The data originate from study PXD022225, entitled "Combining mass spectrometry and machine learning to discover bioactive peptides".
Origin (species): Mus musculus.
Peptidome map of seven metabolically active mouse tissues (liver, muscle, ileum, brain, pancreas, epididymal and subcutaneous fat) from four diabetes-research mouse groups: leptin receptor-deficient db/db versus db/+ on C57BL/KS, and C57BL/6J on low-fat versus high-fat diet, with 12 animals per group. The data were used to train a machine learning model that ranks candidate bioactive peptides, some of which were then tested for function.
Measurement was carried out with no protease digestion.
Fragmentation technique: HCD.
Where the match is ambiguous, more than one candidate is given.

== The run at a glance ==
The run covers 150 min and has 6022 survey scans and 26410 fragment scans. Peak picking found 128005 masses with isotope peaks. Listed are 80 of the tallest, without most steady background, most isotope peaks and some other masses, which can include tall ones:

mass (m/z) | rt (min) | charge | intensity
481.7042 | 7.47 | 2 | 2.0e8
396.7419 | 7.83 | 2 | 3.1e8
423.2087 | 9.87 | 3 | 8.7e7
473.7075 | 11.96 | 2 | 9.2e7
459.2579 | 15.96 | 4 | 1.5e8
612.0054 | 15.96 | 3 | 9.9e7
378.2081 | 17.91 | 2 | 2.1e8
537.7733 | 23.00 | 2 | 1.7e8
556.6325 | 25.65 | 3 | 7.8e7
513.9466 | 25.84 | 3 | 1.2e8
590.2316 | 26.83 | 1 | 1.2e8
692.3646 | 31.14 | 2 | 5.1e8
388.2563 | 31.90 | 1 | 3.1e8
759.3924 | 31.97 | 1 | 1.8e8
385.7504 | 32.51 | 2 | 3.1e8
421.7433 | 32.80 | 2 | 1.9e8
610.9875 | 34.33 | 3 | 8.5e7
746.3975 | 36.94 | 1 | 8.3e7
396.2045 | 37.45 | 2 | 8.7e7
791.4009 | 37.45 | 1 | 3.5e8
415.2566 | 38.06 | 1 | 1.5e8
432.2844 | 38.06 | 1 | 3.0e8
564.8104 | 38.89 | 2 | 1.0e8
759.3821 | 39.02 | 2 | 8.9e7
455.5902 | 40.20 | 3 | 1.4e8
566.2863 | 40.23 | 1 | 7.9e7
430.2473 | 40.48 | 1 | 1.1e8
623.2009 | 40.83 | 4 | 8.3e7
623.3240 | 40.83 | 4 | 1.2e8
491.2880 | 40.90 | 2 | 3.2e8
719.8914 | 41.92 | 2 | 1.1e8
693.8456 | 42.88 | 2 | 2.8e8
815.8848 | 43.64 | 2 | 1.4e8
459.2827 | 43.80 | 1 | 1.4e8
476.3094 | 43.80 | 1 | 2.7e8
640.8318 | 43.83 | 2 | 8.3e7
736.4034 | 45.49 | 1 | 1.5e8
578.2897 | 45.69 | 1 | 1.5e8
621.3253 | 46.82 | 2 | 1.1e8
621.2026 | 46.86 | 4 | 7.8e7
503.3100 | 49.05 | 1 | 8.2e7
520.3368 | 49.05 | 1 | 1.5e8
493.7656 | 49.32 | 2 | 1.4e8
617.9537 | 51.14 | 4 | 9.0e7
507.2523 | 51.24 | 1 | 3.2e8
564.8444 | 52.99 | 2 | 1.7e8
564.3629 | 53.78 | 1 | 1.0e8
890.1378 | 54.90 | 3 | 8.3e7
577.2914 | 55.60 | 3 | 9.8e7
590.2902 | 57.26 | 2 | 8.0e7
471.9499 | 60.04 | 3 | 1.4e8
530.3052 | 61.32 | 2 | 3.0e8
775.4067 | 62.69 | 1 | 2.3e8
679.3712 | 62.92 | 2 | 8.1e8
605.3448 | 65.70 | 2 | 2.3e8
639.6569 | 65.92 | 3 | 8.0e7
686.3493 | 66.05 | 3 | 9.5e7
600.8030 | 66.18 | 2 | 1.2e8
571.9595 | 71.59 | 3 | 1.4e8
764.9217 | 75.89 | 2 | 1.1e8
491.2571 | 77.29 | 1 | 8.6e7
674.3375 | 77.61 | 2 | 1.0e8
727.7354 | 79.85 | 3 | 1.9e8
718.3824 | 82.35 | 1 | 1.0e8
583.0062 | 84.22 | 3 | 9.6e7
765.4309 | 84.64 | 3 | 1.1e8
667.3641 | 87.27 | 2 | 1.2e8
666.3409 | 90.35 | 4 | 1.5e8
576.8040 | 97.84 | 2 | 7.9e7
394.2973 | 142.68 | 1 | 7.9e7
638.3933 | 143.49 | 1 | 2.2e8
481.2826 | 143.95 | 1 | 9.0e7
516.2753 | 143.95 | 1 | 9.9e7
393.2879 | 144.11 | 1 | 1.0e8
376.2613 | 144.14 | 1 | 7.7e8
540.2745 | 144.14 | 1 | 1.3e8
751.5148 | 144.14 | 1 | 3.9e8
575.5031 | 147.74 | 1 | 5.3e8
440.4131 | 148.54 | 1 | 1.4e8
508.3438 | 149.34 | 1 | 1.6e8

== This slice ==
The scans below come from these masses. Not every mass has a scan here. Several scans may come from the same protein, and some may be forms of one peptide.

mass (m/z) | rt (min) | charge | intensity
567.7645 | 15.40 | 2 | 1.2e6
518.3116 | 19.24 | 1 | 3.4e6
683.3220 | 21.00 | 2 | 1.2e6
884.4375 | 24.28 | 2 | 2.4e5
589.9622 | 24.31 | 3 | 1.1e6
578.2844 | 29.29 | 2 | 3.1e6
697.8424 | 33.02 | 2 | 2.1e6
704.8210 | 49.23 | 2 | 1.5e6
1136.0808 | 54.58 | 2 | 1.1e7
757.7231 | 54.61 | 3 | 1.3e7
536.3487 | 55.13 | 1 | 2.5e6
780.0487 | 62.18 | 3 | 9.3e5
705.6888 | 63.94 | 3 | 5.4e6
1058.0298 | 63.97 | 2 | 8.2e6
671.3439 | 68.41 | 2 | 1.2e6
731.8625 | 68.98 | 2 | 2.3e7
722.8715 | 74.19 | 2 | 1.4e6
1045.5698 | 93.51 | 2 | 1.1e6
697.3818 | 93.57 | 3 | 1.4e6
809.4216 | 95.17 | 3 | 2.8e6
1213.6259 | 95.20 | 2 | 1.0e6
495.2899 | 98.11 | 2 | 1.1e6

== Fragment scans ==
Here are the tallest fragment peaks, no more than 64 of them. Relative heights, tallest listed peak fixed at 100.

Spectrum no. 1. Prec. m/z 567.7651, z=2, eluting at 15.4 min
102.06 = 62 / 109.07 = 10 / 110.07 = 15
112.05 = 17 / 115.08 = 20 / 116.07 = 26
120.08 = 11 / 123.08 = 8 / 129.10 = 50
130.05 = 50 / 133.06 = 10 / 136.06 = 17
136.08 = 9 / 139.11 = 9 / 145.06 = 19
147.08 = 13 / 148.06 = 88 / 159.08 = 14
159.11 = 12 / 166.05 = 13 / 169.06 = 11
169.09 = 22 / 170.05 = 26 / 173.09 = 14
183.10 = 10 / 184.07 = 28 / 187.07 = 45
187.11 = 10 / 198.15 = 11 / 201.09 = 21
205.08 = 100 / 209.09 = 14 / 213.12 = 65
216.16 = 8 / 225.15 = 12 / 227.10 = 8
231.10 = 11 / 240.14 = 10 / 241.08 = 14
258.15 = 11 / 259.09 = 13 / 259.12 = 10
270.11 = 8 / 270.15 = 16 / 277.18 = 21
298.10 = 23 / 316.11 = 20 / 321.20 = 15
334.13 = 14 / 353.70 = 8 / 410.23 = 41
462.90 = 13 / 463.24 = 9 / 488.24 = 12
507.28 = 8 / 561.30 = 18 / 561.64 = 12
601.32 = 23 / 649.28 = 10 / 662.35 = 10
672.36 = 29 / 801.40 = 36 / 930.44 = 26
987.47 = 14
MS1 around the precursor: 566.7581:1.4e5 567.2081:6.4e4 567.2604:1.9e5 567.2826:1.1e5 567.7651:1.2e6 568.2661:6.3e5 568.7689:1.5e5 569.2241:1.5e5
What it could be:
1. KETELAEEGE, probability 99%
Protein: Band 4.1-like protein 2 (Epb41l2, O70318)
What each peak is:
| m/z | ion |
|---|---|
| 102.06 | imm. E |
| 130.05 | y1-H2O |
| 148.06 | y1 |
| 187.07 | y2-H2O |
| 205.08 | y2 |
| 240.14 | b2-H2O |
| 258.15 | b2 |
| 316.11 | y3-H2O |
| 334.13 | y3 |
| 488.24 | b4 |
| 601.32 | b5 |
| 672.36 | b6 |
| 801.40 | b7 |
| 930.44 | b8 |
| 987.47 | b9 |

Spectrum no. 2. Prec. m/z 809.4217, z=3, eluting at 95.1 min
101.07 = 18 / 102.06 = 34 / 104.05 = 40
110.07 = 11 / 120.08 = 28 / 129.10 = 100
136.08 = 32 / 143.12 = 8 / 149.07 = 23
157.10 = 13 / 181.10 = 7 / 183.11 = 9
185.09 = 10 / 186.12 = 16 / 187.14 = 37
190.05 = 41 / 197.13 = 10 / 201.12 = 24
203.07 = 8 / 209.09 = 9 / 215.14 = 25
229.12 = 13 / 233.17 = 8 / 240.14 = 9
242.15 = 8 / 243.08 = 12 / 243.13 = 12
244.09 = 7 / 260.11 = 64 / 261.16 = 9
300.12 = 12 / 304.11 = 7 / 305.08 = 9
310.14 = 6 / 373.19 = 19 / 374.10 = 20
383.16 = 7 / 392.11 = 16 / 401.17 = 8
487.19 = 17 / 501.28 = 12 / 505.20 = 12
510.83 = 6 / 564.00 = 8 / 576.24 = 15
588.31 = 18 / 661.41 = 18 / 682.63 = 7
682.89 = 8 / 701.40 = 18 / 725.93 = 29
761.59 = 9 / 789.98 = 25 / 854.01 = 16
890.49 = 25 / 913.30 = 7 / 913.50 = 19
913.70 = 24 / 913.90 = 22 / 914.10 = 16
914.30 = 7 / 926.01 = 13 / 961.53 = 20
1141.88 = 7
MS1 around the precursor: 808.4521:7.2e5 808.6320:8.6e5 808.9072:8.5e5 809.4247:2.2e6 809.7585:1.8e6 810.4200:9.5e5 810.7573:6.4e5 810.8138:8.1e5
What it could be:
1. (ac)-M(ox)DSLAAPQDRLVEQLLSPRTQ, probability 90%
Protein: Septin (Gm49601, A0A338P6R8)
What each peak is:
| m/z | ion |
|---|---|
| 101.07 | imm. Q |
| 102.06 | imm. E |
| 104.05 | imm. M |
| 190.05 | b1 |
| 240.14 | int. AAP |
| 305.08 | b2 |
| 374.10 | b3-H2O |
| 392.11 | b3 |
| 487.19 | b4-H2O |
| 501.28 | y4 |
| 505.20 | b4 |
| 576.24 | b5 |
| 588.31 | y5 |
| 701.40 | y6 |
| 890.49 | y15^2 |
| 926.01 | y16^2 |
| 961.53 | y17^2 |

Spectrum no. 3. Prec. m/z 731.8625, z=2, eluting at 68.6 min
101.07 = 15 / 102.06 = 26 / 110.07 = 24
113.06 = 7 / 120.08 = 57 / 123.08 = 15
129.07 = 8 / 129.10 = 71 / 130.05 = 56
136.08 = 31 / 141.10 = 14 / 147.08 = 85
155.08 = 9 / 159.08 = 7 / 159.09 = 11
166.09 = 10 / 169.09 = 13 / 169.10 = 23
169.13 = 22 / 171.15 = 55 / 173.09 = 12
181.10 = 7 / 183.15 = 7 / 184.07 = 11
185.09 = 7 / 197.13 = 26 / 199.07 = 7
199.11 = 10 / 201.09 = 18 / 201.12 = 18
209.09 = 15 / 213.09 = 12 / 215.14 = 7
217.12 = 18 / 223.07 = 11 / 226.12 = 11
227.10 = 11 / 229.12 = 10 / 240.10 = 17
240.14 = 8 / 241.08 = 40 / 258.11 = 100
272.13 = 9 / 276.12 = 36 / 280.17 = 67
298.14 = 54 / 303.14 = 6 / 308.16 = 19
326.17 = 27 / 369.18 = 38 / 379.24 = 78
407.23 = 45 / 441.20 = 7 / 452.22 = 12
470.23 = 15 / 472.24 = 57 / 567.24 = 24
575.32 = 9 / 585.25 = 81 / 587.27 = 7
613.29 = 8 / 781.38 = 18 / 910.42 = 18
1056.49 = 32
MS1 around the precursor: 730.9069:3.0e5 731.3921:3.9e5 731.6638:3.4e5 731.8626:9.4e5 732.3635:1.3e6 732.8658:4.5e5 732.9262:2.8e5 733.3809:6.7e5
What it could be:
1. (pyro)-QPVVPAEATDPVEQ, probability 99%
Protein: Cholecystokinin (Cck, P09240)
What each peak is:
| m/z | ion |
|---|---|
| 101.07 | imm. Q |
| 102.06 | imm. E |
| 129.07 | y1-H2O |
| 130.05 | y1-NH3 |
| 147.08 | y1 |
| 181.10 | a2 |
| 209.09 | b2 |
| 258.11 | y2-H2O |
| 272.13 | int. AEA |
| 276.12 | y2 |
| 280.17 | a3 |
| 298.14 | int. PAE |
| 308.16 | b3 |
| 326.17 | int. PVE |
| 369.18 | int. PAEA |
| 379.24 | a4 |
| 407.23 | b4 |
| 441.20 | int. DPVE |
| 470.23 | int. PAEAT |
| 472.24 | y4 |
| 575.32 | b6 |
| 585.25 | int. PAEATD |
| 587.27 | y5 |
| 1056.49 | y10 |

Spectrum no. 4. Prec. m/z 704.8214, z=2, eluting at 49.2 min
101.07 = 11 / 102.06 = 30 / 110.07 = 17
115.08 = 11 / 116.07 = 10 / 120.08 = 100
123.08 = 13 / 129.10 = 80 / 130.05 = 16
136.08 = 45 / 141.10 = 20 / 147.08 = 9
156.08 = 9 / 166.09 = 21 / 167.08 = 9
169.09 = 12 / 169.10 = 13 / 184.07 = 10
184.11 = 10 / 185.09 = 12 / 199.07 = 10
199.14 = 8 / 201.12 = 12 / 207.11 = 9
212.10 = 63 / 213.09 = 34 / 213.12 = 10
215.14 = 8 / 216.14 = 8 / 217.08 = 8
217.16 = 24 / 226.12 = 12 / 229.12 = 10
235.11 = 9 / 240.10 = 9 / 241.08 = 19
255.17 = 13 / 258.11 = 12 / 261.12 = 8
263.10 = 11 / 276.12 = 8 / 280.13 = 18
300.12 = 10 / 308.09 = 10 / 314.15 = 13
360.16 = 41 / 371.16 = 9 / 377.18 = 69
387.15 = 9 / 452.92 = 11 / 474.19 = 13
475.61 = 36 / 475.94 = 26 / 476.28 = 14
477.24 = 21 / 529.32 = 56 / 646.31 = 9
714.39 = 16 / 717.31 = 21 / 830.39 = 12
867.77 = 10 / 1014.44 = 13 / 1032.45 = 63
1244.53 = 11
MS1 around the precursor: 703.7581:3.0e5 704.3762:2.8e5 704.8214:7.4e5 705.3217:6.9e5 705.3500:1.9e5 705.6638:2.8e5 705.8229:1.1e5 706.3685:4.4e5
What it could be:
1. (ac)-SEQSKDLSDPNF, probability 98%
Protein: Necdin (Ndn, P25233)
What each peak is:
| m/z | ion |
|---|---|
| 101.07 | imm. Q |
| 102.06 | a1 |
| 120.08 | imm. F |
| 130.05 | b1 |
| 166.09 | y1 |
| 241.08 | b2-H2O |
| 263.10 | y2-NH3 |
| 280.13 | y2 |
| 300.12 | int. SDP |
| 360.16 | y3-NH3 |
| 377.18 | y3 |
| 387.15 | b3 |
| 474.19 | b4 |
| 717.31 | b6 |
| 830.39 | b7 |
| 1014.44 | b9-H2O |
| 1032.45 | b9 |

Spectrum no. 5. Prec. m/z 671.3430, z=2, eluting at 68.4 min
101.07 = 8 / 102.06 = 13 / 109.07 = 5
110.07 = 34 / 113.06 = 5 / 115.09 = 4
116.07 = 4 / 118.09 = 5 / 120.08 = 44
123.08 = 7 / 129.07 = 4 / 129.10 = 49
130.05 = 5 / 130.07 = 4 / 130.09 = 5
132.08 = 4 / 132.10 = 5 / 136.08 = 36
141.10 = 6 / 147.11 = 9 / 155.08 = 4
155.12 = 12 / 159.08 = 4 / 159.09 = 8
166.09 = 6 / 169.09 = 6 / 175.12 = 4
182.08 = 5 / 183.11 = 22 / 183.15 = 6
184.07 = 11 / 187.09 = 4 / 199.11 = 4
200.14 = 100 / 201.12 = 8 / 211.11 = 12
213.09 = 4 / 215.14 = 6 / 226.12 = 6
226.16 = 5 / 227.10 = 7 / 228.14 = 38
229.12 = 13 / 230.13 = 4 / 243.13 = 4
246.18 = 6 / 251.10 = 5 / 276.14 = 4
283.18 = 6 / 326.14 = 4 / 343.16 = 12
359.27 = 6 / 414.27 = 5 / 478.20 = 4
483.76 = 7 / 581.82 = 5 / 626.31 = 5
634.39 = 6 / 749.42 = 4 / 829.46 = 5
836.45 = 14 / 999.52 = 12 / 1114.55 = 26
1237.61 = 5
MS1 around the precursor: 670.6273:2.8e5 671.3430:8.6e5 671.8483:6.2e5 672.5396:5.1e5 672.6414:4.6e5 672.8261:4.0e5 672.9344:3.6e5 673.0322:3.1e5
What it could be:
1. NLDYSDFQIVK, probability 99%
Protein: Acylphosphatase-1 (Acyp1, P56376)
What each peak is:
| m/z | ion |
|---|---|
| 101.07 | imm. Q |
| 120.08 | imm. F |
| 129.10 | y1-H2O |
| 130.09 | y1-NH3 |
| 136.08 | imm. Y |
| 147.11 | y1 |
| 200.14 | a2 |
| 201.12 | int. LD-CO |
| 211.11 | b2-NH3 |
| 228.14 | b2 |
| 229.12 | int. LD |
| 246.18 | y2 |
| 251.10 | int. YS |
| 276.14 | int. FQ |
| 326.14 | b3-NH3 |
| 343.16 | b3 |
| 359.27 | y3 |
| 478.20 | int. SDFQ |
| 634.39 | y5 |
| 749.42 | y6 |
| 836.45 | y7 |
| 999.52 | y8 |
| 1114.55 | y9 |

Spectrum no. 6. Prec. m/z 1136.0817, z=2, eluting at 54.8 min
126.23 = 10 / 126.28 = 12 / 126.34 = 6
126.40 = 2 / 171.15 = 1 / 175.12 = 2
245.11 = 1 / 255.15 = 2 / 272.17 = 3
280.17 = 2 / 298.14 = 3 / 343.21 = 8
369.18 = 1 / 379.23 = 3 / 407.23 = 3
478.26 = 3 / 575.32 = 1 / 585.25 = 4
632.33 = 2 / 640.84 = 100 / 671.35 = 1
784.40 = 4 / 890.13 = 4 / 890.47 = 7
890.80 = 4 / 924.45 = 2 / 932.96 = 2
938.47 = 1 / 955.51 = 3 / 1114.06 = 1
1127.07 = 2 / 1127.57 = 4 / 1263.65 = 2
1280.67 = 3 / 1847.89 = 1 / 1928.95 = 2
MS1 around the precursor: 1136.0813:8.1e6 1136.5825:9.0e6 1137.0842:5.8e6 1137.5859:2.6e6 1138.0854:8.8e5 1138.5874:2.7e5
Relative to scan 3, the neutral mass is about 808.44 Da heavier. Recurring here: scan 3's b4 and b6. Moved by the same mass: that scan's y1 to 955.51 (y8 here), y4 to 1280.67 (y11 here).
What it could be:
1. (pyro)-QPVVPAEATDPVEQRAQEAPR, probability 90%
Protein: Cholecystokinin (Cck, P09240)
What each peak is:
| m/z | ion |
|---|---|
| 175.12 | y1 |
| 255.15 | y2-NH3 |
| 272.17 | y2 |
| 280.17 | a3 |
| 298.14 | int. PAE |
| 343.21 | y3 |
| 369.18 | int. PAEA |
| 379.23 | a4 |
| 407.23 | b4 |
| 575.32 | b6 |
| 585.25 | int. PAEATD |
| 632.33 | y11-NH3^2 |
| 640.84 | y11^2 |
| 671.35 | y6 |
| 784.40 | y14^2 |
| 924.45 | y17-NH3^2 |
| 932.96 | y17^2 |
| 938.47 | y8-NH3 |
| 955.51 | y8 |
| 1127.07 | parent-H2O^2 |
| 1127.57 | parent-NH3^2 |
| 1263.65 | y11-NH3 |
| 1280.67 | y11 |
| 1847.89 | y17-NH3 |
| 1928.95 | b18 |

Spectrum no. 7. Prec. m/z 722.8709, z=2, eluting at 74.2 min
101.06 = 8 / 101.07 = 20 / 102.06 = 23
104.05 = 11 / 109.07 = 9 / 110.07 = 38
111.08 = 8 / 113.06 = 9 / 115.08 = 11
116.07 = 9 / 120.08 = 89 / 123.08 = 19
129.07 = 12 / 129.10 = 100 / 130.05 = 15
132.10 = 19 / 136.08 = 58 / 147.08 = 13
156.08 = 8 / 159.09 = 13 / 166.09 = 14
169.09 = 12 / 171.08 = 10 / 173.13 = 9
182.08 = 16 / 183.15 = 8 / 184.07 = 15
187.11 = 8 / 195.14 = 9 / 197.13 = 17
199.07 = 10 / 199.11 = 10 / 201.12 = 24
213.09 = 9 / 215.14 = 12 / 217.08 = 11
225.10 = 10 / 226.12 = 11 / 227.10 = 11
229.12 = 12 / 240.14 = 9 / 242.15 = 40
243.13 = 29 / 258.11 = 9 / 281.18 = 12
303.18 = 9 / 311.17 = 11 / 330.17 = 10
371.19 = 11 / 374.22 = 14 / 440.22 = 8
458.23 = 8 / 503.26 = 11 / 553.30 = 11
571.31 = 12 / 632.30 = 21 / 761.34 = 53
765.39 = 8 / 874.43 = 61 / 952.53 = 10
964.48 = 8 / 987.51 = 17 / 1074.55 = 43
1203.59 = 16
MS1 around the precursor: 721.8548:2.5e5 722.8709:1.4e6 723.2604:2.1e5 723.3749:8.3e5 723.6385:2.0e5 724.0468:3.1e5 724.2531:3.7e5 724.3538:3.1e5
What it could be:
1. GALESLIEEEARQ, probability 99%
Protein: Progonadoliberin-1 (Gnrh1, P13562)
What each peak is:
| m/z | ion |
|---|---|
| 101.07 | a2 |
| 102.06 | imm. E |
| 129.07 | b2 |
| 130.05 | y1-NH3 |
| 147.08 | y1 |
| 242.15 | b3 |
| 303.18 | y2 |
| 330.17 | int. LES |
| 371.19 | b4 |
| 374.22 | y3 |
| 440.22 | b5-H2O |
| 458.23 | b5 |
| 503.26 | y4 |
| 553.30 | b6-H2O |
| 571.31 | b6 |
| 632.30 | y5 |
| 761.34 | y6 |
| 874.43 | y7 |
| 987.51 | y8 |
| 1074.55 | y9 |
| 1203.59 | y10 |

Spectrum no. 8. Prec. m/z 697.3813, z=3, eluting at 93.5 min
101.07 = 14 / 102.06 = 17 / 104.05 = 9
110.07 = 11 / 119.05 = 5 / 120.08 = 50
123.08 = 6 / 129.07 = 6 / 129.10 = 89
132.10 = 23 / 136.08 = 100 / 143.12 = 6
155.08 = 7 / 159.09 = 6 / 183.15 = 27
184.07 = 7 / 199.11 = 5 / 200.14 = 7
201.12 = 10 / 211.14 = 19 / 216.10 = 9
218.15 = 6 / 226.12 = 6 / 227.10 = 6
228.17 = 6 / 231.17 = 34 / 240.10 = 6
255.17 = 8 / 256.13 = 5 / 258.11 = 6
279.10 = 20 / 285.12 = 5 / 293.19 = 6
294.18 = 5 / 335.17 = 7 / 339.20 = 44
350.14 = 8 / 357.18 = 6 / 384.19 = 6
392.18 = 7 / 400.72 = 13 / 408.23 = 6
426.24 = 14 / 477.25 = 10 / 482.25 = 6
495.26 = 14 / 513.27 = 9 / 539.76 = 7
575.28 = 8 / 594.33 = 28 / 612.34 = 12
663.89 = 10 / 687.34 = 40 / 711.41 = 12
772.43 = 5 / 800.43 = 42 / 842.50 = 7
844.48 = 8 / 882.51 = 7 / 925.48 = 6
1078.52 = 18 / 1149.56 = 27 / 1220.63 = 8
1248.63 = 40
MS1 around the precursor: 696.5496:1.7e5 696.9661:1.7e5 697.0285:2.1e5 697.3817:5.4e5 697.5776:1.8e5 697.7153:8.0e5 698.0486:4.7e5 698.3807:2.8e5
What it could be:
1. (ac)-ARTTSQLYDAVPIQSSVVL, probability 90%
Protein: 3-phosphoinositide-dependent protein kinase 1 (Pdpk1, Q9Z2A0)
What each peak is:
| m/z | ion |
|---|---|
| 101.07 | imm. Q |
| 132.10 | y1 |
| 136.08 | imm. Y |
| 231.17 | y2 |
| 335.17 | b6-H2O^2 |
| 339.20 | int. PIQ |
| 350.14 | int. YDA |
| 392.18 | int. LYD |
| 400.72 | b7^2 |
| 426.24 | int. PIQS |
| 482.25 | b8^2 |
| 513.27 | int. PIQSS |
| 539.76 | b9^2 |
| 575.28 | b10^2 |
| 612.34 | int. PIQSSV |
| 687.34 | b6 |
| 772.43 | a7 |
| 800.43 | b7 |
| 842.50 | y8 |
| 1078.52 | b9 |
| 1149.56 | b10 |
| 1220.63 | a11 |
| 1248.63 | b11 |

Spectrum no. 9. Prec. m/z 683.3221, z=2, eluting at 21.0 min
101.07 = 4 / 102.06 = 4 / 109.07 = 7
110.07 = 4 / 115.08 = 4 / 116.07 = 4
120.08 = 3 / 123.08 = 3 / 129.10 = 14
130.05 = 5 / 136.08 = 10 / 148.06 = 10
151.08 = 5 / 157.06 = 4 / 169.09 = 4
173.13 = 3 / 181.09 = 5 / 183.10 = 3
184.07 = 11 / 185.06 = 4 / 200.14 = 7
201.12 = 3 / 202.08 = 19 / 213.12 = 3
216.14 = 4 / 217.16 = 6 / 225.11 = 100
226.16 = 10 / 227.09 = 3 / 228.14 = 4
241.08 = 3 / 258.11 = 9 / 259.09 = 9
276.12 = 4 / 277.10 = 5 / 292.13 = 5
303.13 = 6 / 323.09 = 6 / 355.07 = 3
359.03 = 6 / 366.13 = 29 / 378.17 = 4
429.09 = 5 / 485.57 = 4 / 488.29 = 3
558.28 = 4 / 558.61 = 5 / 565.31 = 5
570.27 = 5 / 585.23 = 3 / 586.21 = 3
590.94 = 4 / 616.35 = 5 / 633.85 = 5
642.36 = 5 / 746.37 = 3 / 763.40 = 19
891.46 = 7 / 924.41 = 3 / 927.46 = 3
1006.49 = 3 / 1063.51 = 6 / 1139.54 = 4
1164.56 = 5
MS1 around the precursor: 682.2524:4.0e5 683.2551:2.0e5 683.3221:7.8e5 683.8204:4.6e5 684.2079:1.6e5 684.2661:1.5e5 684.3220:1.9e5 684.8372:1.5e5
What it could be:
1. SNTGDGAPKVYQE, probability 99%
Protein: Myeloid leukemia factor 2 (Mlf2, Q99KX1)
What each peak is:
| m/z | ion |
|---|---|
| 101.07 | imm. Q |
| 102.06 | imm. E |
| 130.05 | y1-H2O |
| 136.08 | imm. Y |
| 148.06 | y1 |
| 184.07 | b2-H2O |
| 185.06 | b2-NH3 |
| 202.08 | b2 |
| 258.11 | y2-H2O |
| 259.09 | y2-NH3 |
| 276.12 | y2 |
| 303.13 | b3 |
| 488.29 | int. PKVY |
| 585.23 | b7-H2O |
| 586.21 | b7-NH3 |
| 616.35 | int. PKVYQ |
| 746.37 | y6-NH3 |
| 763.40 | y6 |
| 891.46 | y8 |
| 927.46 | b10 |
| 1006.49 | y9 |
| 1063.51 | y10 |
| 1164.56 | y11 |

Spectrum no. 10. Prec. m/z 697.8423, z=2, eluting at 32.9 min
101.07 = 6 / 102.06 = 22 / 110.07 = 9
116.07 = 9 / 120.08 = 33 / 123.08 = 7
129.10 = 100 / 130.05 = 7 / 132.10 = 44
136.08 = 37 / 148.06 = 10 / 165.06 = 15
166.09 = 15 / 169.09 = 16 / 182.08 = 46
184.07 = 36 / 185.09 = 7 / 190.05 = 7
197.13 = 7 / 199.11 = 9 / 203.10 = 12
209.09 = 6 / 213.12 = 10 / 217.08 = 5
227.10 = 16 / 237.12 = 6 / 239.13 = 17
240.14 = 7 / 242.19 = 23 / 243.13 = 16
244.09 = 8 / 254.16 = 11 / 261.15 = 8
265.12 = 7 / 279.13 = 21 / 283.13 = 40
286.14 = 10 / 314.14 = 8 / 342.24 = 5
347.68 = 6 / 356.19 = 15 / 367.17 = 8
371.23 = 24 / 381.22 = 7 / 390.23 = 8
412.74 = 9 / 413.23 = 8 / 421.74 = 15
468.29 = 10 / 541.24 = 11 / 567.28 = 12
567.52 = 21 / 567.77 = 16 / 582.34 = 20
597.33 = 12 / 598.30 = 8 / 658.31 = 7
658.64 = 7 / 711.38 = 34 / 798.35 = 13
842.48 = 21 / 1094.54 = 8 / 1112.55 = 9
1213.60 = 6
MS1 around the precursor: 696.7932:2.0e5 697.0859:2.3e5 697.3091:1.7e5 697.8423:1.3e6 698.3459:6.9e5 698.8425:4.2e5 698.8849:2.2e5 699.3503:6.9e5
What it could be:
1. LKEPEPTDTTTY, probability 90%
Protein: NADH dehydrogenase [ubiquinone] flavoprotein 3, mitochondrial (Ndufv3, Q8BK30)
What each peak is:
| m/z | ion |
|---|---|
| 102.06 | imm. E |
| 136.08 | imm. Y |
| 182.08 | y1 |
| 242.19 | b2 |
| 265.12 | y2-H2O |
| 283.13 | y2 |
| 314.14 | int. PTD |
| 371.23 | b3 |
| 597.33 | b5 |
| 598.30 | b11-H2O^2 |
| 798.35 | y7 |
| 1094.54 | b10-H2O |
| 1112.55 | b10 |
| 1213.60 | b11 |

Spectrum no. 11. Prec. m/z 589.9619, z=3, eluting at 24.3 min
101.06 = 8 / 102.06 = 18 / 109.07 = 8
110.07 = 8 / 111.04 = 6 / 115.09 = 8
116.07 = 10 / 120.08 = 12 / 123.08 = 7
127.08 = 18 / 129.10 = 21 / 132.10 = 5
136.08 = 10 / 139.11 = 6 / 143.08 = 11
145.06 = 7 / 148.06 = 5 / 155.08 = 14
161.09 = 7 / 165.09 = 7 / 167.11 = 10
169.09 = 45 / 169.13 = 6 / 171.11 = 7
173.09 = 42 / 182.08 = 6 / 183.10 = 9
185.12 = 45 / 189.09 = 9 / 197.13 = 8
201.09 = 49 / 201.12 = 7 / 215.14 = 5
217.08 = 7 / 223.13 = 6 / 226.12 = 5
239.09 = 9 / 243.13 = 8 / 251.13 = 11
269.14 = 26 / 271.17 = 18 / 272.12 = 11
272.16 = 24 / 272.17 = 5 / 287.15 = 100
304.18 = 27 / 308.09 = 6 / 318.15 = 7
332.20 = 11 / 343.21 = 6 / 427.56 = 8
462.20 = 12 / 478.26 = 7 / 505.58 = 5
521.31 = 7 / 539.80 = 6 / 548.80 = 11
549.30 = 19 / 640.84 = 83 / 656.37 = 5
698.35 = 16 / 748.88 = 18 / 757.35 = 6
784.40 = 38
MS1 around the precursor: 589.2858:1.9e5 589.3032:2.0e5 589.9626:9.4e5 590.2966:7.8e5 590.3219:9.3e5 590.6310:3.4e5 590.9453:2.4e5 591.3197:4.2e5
Relative to scan 6, this peptide measures about 503.28 Da lighter. The peaks in common include that scan's y2, y3, y11^2 and y14^2.
What it could be:
1. AEATDPVEQRAQEAPR, probability 90%
Protein: Cholecystokinin (Cck, P09240)
What each peak is:
| m/z | ion |
|---|---|
| 102.06 | imm. E |
| 173.09 | a2 |
| 201.09 | b2 |
| 272.12 | b3 |
| 272.17 | y2 |
| 343.21 | y3 |
| 478.26 | y8^2 |
| 640.84 | y11^2 |
| 698.35 | y12^2 |
| 748.88 | y13^2 |
| 784.40 | y14^2 |

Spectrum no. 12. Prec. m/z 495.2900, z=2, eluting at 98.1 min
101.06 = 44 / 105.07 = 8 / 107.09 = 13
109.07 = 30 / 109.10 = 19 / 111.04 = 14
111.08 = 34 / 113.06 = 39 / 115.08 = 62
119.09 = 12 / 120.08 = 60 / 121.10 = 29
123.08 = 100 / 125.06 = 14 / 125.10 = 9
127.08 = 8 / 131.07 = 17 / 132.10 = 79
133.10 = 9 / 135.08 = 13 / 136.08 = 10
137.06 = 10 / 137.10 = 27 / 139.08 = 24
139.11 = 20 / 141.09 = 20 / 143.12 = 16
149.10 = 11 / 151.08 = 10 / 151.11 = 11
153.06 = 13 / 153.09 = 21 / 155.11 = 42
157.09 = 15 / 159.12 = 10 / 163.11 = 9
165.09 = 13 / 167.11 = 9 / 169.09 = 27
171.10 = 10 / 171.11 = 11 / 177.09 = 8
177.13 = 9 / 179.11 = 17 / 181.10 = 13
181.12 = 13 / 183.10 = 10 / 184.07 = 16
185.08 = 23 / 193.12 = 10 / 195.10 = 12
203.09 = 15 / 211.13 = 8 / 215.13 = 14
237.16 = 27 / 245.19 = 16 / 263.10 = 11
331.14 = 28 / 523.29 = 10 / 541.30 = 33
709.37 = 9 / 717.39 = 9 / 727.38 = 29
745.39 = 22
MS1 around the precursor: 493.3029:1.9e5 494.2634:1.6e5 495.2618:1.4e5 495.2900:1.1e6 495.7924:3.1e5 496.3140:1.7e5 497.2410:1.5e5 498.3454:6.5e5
What it could be: unknown

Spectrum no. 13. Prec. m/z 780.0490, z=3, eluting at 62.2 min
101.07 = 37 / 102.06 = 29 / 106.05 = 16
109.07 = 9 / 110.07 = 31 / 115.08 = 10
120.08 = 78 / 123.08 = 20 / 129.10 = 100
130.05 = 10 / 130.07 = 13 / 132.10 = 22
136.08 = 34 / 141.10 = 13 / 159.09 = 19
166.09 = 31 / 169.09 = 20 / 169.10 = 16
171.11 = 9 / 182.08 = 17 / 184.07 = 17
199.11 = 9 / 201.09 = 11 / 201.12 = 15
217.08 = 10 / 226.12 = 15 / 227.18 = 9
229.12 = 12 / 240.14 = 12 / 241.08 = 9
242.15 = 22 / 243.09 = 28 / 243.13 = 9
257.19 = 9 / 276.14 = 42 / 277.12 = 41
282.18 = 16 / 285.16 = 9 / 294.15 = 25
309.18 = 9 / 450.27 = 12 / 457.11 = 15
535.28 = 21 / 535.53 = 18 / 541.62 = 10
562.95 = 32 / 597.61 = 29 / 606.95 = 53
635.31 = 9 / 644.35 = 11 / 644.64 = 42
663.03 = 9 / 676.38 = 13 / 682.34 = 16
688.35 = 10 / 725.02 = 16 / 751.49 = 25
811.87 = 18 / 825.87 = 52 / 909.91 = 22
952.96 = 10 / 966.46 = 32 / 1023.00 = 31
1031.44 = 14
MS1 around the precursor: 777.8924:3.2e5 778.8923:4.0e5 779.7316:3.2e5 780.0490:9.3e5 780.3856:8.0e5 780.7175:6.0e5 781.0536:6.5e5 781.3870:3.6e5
What it could be:
1. SDQSERAEQPHTFHPALLQF, probability 90%
Protein: Protein preY, mitochondrial (Pyurf, Q9D1C3)
What each peak is:
| m/z | ion |
|---|---|
| 101.07 | imm. Q |
| 102.06 | imm. E |
| 110.07 | imm. H |
| 120.08 | imm. F |
| 166.09 | y1 |
| 276.14 | y2-H2O |
| 277.12 | y2-NH3 |
| 282.18 | int. PAL |
| 294.15 | y2 |
| 825.87 | b14^2 |
| 909.91 | b16^2 |
| 966.46 | b17^2 |
| 1023.00 | b18^2 |
| 1031.44 | b9 |

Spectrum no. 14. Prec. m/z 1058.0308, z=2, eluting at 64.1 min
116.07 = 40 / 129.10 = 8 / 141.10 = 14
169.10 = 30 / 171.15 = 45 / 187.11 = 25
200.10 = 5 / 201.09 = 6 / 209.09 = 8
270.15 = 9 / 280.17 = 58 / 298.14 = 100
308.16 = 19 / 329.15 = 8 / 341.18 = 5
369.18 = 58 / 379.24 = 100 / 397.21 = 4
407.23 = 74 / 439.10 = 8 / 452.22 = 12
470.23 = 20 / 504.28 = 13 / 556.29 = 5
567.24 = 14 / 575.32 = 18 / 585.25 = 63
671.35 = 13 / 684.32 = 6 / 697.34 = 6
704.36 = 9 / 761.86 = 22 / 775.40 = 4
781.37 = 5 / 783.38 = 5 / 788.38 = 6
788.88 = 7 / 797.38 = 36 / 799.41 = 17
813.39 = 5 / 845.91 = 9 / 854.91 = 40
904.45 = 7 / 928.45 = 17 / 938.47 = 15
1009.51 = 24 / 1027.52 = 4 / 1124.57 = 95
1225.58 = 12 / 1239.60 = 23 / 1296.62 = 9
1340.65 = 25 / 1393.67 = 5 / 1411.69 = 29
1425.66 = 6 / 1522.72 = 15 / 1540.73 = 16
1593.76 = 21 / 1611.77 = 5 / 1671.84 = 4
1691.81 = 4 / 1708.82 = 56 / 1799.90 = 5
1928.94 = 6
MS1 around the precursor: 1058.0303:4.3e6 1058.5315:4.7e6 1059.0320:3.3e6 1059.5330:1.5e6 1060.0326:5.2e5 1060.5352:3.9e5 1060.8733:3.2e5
Relative to scan 6, the neutral mass is about 156.10 Da lighter. Shared peaks include that scan's b4, b6 and b18. Moved by the same mass, divided by the ion's charge: scan 6's y2 to 116.07 (y1 here), y3 to 187.11 (y2 here), y8 to 799.41 (y7 here), y11 to 1124.57 (y10 here), y17^2 to 854.91 (y16^2 here).
What it could be:
1. (pyro)-QPVVPAEATDPVEQRAQEAP, probability 99%
Protein: Cholecystokinin (Cck, P09240)
What each peak is:
| m/z | ion |
|---|---|
| 116.07 | y1 |
| 169.10 | y2-H2O |
| 187.11 | y2 |
| 200.10 | int. AQ |
| 201.09 | int. AE |
| 209.09 | b2 |
| 280.17 | a3 |
| 298.14 | y3-H2O |
| 308.16 | b3 |
| 329.15 | int. AQE |
| 369.18 | int. PAEA |
| 379.24 | a4 |
| 397.21 | int. VPAE |
| 407.23 | b4 |
| 470.23 | int. PAEAT |
| 504.28 | b5 |
| 575.32 | b6 |
| 585.25 | int. PAEATD |
| 671.35 | y6 |
| 697.34 | y13-H2O^2 |
| 704.36 | b7 |
| 761.86 | y14-H2O^2 |
| 775.40 | b8 |
| 797.38 | y15-H2O^2 |
| 799.41 | y7 |
| 845.91 | y16-H2O^2 |
| 854.91 | y16^2 |
| 904.45 | y17^2 |
| 928.45 | y8 |
| 1009.51 | y9-H2O |
| 1027.52 | y9 |
| 1124.57 | y10 |
| 1239.60 | y11 |
| 1340.65 | y12 |
| 1393.67 | y13-H2O |
| 1411.69 | y13 |
| 1522.72 | y14-H2O |
| 1540.73 | y14 |
| 1593.76 | y15-H2O |
| 1611.77 | y15 |
| 1671.84 | b16 |
| 1691.81 | y16-NH3 |
| 1708.82 | y16 |
| 1799.90 | b17 |
| 1928.94 | b18 |

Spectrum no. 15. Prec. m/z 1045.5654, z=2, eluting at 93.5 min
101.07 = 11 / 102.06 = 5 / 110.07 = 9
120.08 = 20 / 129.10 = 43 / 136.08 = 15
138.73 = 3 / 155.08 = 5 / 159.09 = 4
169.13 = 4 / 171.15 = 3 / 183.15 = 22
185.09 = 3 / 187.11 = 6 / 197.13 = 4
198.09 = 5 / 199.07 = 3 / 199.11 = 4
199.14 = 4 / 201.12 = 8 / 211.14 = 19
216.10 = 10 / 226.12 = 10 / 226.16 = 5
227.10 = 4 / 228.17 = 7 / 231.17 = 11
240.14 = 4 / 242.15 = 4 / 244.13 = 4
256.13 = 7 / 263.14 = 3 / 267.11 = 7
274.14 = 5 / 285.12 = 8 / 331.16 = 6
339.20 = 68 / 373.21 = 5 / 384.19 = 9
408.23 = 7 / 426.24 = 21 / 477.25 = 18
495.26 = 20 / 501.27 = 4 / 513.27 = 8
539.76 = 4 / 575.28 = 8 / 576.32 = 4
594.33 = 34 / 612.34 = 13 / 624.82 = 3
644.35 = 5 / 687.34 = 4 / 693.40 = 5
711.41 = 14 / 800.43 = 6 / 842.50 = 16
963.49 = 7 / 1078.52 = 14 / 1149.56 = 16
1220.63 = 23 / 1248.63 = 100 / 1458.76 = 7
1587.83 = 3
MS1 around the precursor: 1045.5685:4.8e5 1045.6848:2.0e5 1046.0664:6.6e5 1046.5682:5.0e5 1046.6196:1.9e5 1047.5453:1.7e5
Same neutral mass as scan 8, at another charge and at about the same time. Recurring here: that scan's b7, b9, b9^2, b10, b10^2, b11, y2 and y8.
What it could be:
1. (ac)-ARTTSQLYDAVPIQSSVVL, probability 90%
Protein: 3-phosphoinositide-dependent protein kinase 1 (Pdpk1, Q9Z2A0)
What each peak is:
| m/z | ion |
|---|---|
| 101.07 | imm. Q |
| 136.08 | imm. Y |
| 231.17 | y2 |
| 256.13 | int. SSV-H2O |
| 274.14 | int. SSV |
| 339.20 | int. PIQ |
| 373.21 | int. SSVV |
| 426.24 | int. PIQS |
| 513.27 | int. PIQSS |
| 539.76 | b9^2 |
| 575.28 | b10^2 |
| 612.34 | int. PIQSSV |
| 624.82 | b11^2 |
| 687.34 | b6 |
| 800.43 | b7 |
| 842.50 | y8 |
| 963.49 | b8 |
| 1078.52 | b9 |
| 1149.56 | b10 |
| 1220.63 | a11 |
| 1248.63 | b11 |
| 1458.76 | b13 |

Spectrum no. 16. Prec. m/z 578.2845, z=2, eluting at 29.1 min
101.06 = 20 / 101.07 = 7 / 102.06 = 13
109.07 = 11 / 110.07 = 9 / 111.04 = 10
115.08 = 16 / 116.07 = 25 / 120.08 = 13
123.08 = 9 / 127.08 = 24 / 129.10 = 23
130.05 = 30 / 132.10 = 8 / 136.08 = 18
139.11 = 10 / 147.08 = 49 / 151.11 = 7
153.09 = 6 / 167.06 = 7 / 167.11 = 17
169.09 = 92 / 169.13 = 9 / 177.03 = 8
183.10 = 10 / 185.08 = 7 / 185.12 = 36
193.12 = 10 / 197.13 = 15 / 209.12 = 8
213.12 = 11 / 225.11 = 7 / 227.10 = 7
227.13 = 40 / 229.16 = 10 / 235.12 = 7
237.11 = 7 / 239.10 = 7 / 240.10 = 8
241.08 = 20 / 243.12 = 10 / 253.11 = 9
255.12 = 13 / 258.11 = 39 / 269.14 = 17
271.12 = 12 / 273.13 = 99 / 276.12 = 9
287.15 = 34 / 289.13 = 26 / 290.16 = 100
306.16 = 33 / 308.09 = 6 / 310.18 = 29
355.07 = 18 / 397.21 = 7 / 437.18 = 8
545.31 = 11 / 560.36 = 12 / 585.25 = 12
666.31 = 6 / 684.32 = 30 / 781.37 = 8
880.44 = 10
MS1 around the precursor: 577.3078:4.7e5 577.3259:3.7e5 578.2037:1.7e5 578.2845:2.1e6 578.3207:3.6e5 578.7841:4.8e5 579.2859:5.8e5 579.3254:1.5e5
What it could be:
1. VPAEATDPVEQ, probability 99%
Protein: Cholecystokinin (Cck, P09240)
What each peak is:
| m/z | ion |
|---|---|
| 101.07 | imm. Q |
| 102.06 | imm. E |
| 130.05 | y1-NH3 |
| 147.08 | y1 |
| 169.13 | a2 |
| 197.13 | b2 |
| 258.11 | y2-H2O |
| 276.12 | y2 |
| 397.21 | b4 |
| 666.31 | b7-H2O |
| 684.32 | b7 |
| 781.37 | b8 |
| 880.44 | b9 |

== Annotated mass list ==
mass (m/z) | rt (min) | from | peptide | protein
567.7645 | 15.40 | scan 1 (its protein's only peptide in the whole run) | KETELAEEGE | Epb41l2 (rests on one peptide)
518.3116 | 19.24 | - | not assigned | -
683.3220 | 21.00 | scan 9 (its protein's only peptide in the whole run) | SNTGDGAPKVYQE | Mlf2 (rests on one peptide)
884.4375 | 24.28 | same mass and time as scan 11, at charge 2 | AEATDPVEQRAQEAPR | Cck
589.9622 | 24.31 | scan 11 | AEATDPVEQRAQEAPR | Cck
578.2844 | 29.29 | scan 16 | VPAEATDPVEQ | Cck
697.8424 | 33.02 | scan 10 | LKEPEPTDTTTY | Ndufv3
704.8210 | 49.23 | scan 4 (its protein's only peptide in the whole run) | (ac)-SEQSKDLSDPNF | Ndn (rests on one peptide)
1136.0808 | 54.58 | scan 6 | (pyro)-QPVVPAEATDPVEQRAQEAPR | Cck
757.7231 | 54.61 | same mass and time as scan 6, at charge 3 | (pyro)-QPVVPAEATDPVEQRAQEAPR | Cck
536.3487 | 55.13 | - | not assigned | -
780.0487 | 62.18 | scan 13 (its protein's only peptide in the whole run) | SDQSERAEQPHTFHPALLQF | Pyurf (rests on one peptide)
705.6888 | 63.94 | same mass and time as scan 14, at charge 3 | (pyro)-QPVVPAEATDPVEQRAQEAP | Cck
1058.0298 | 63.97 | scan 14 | (pyro)-QPVVPAEATDPVEQRAQEAP | Cck
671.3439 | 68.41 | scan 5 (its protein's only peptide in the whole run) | NLDYSDFQIVK | Acyp1 (rests on one peptide)
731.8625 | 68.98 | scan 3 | (pyro)-QPVVPAEATDPVEQ | Cck
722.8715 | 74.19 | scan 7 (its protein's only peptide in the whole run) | GALESLIEEEARQ | Gnrh1 (rests on one peptide)
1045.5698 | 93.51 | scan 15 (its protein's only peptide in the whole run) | (ac)-ARTTSQLYDAVPIQSSVVL | Pdpk1 (rests on one peptide)
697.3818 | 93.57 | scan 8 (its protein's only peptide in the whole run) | (ac)-ARTTSQLYDAVPIQSSVVL | Pdpk1 (rests on one peptide)
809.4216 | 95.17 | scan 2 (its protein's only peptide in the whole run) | (ac)-M(ox)DSLAAPQDRLVEQLLSPRTQ | Septin (A0A338P6R8) (rests on one peptide)
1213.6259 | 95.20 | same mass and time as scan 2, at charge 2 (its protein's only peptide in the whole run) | (ac)-M(ox)DSLAAPQDRLVEQLLSPRTQ | Septin (A0A338P6R8) (rests on one peptide)
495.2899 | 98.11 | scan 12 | not assigned | -

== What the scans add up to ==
- Scans 3, 6, 11, 14 and 16: 5 peptides of Cholecystokinin (Cck, P09240). These scans cover residues 21-41 of its 115 residues.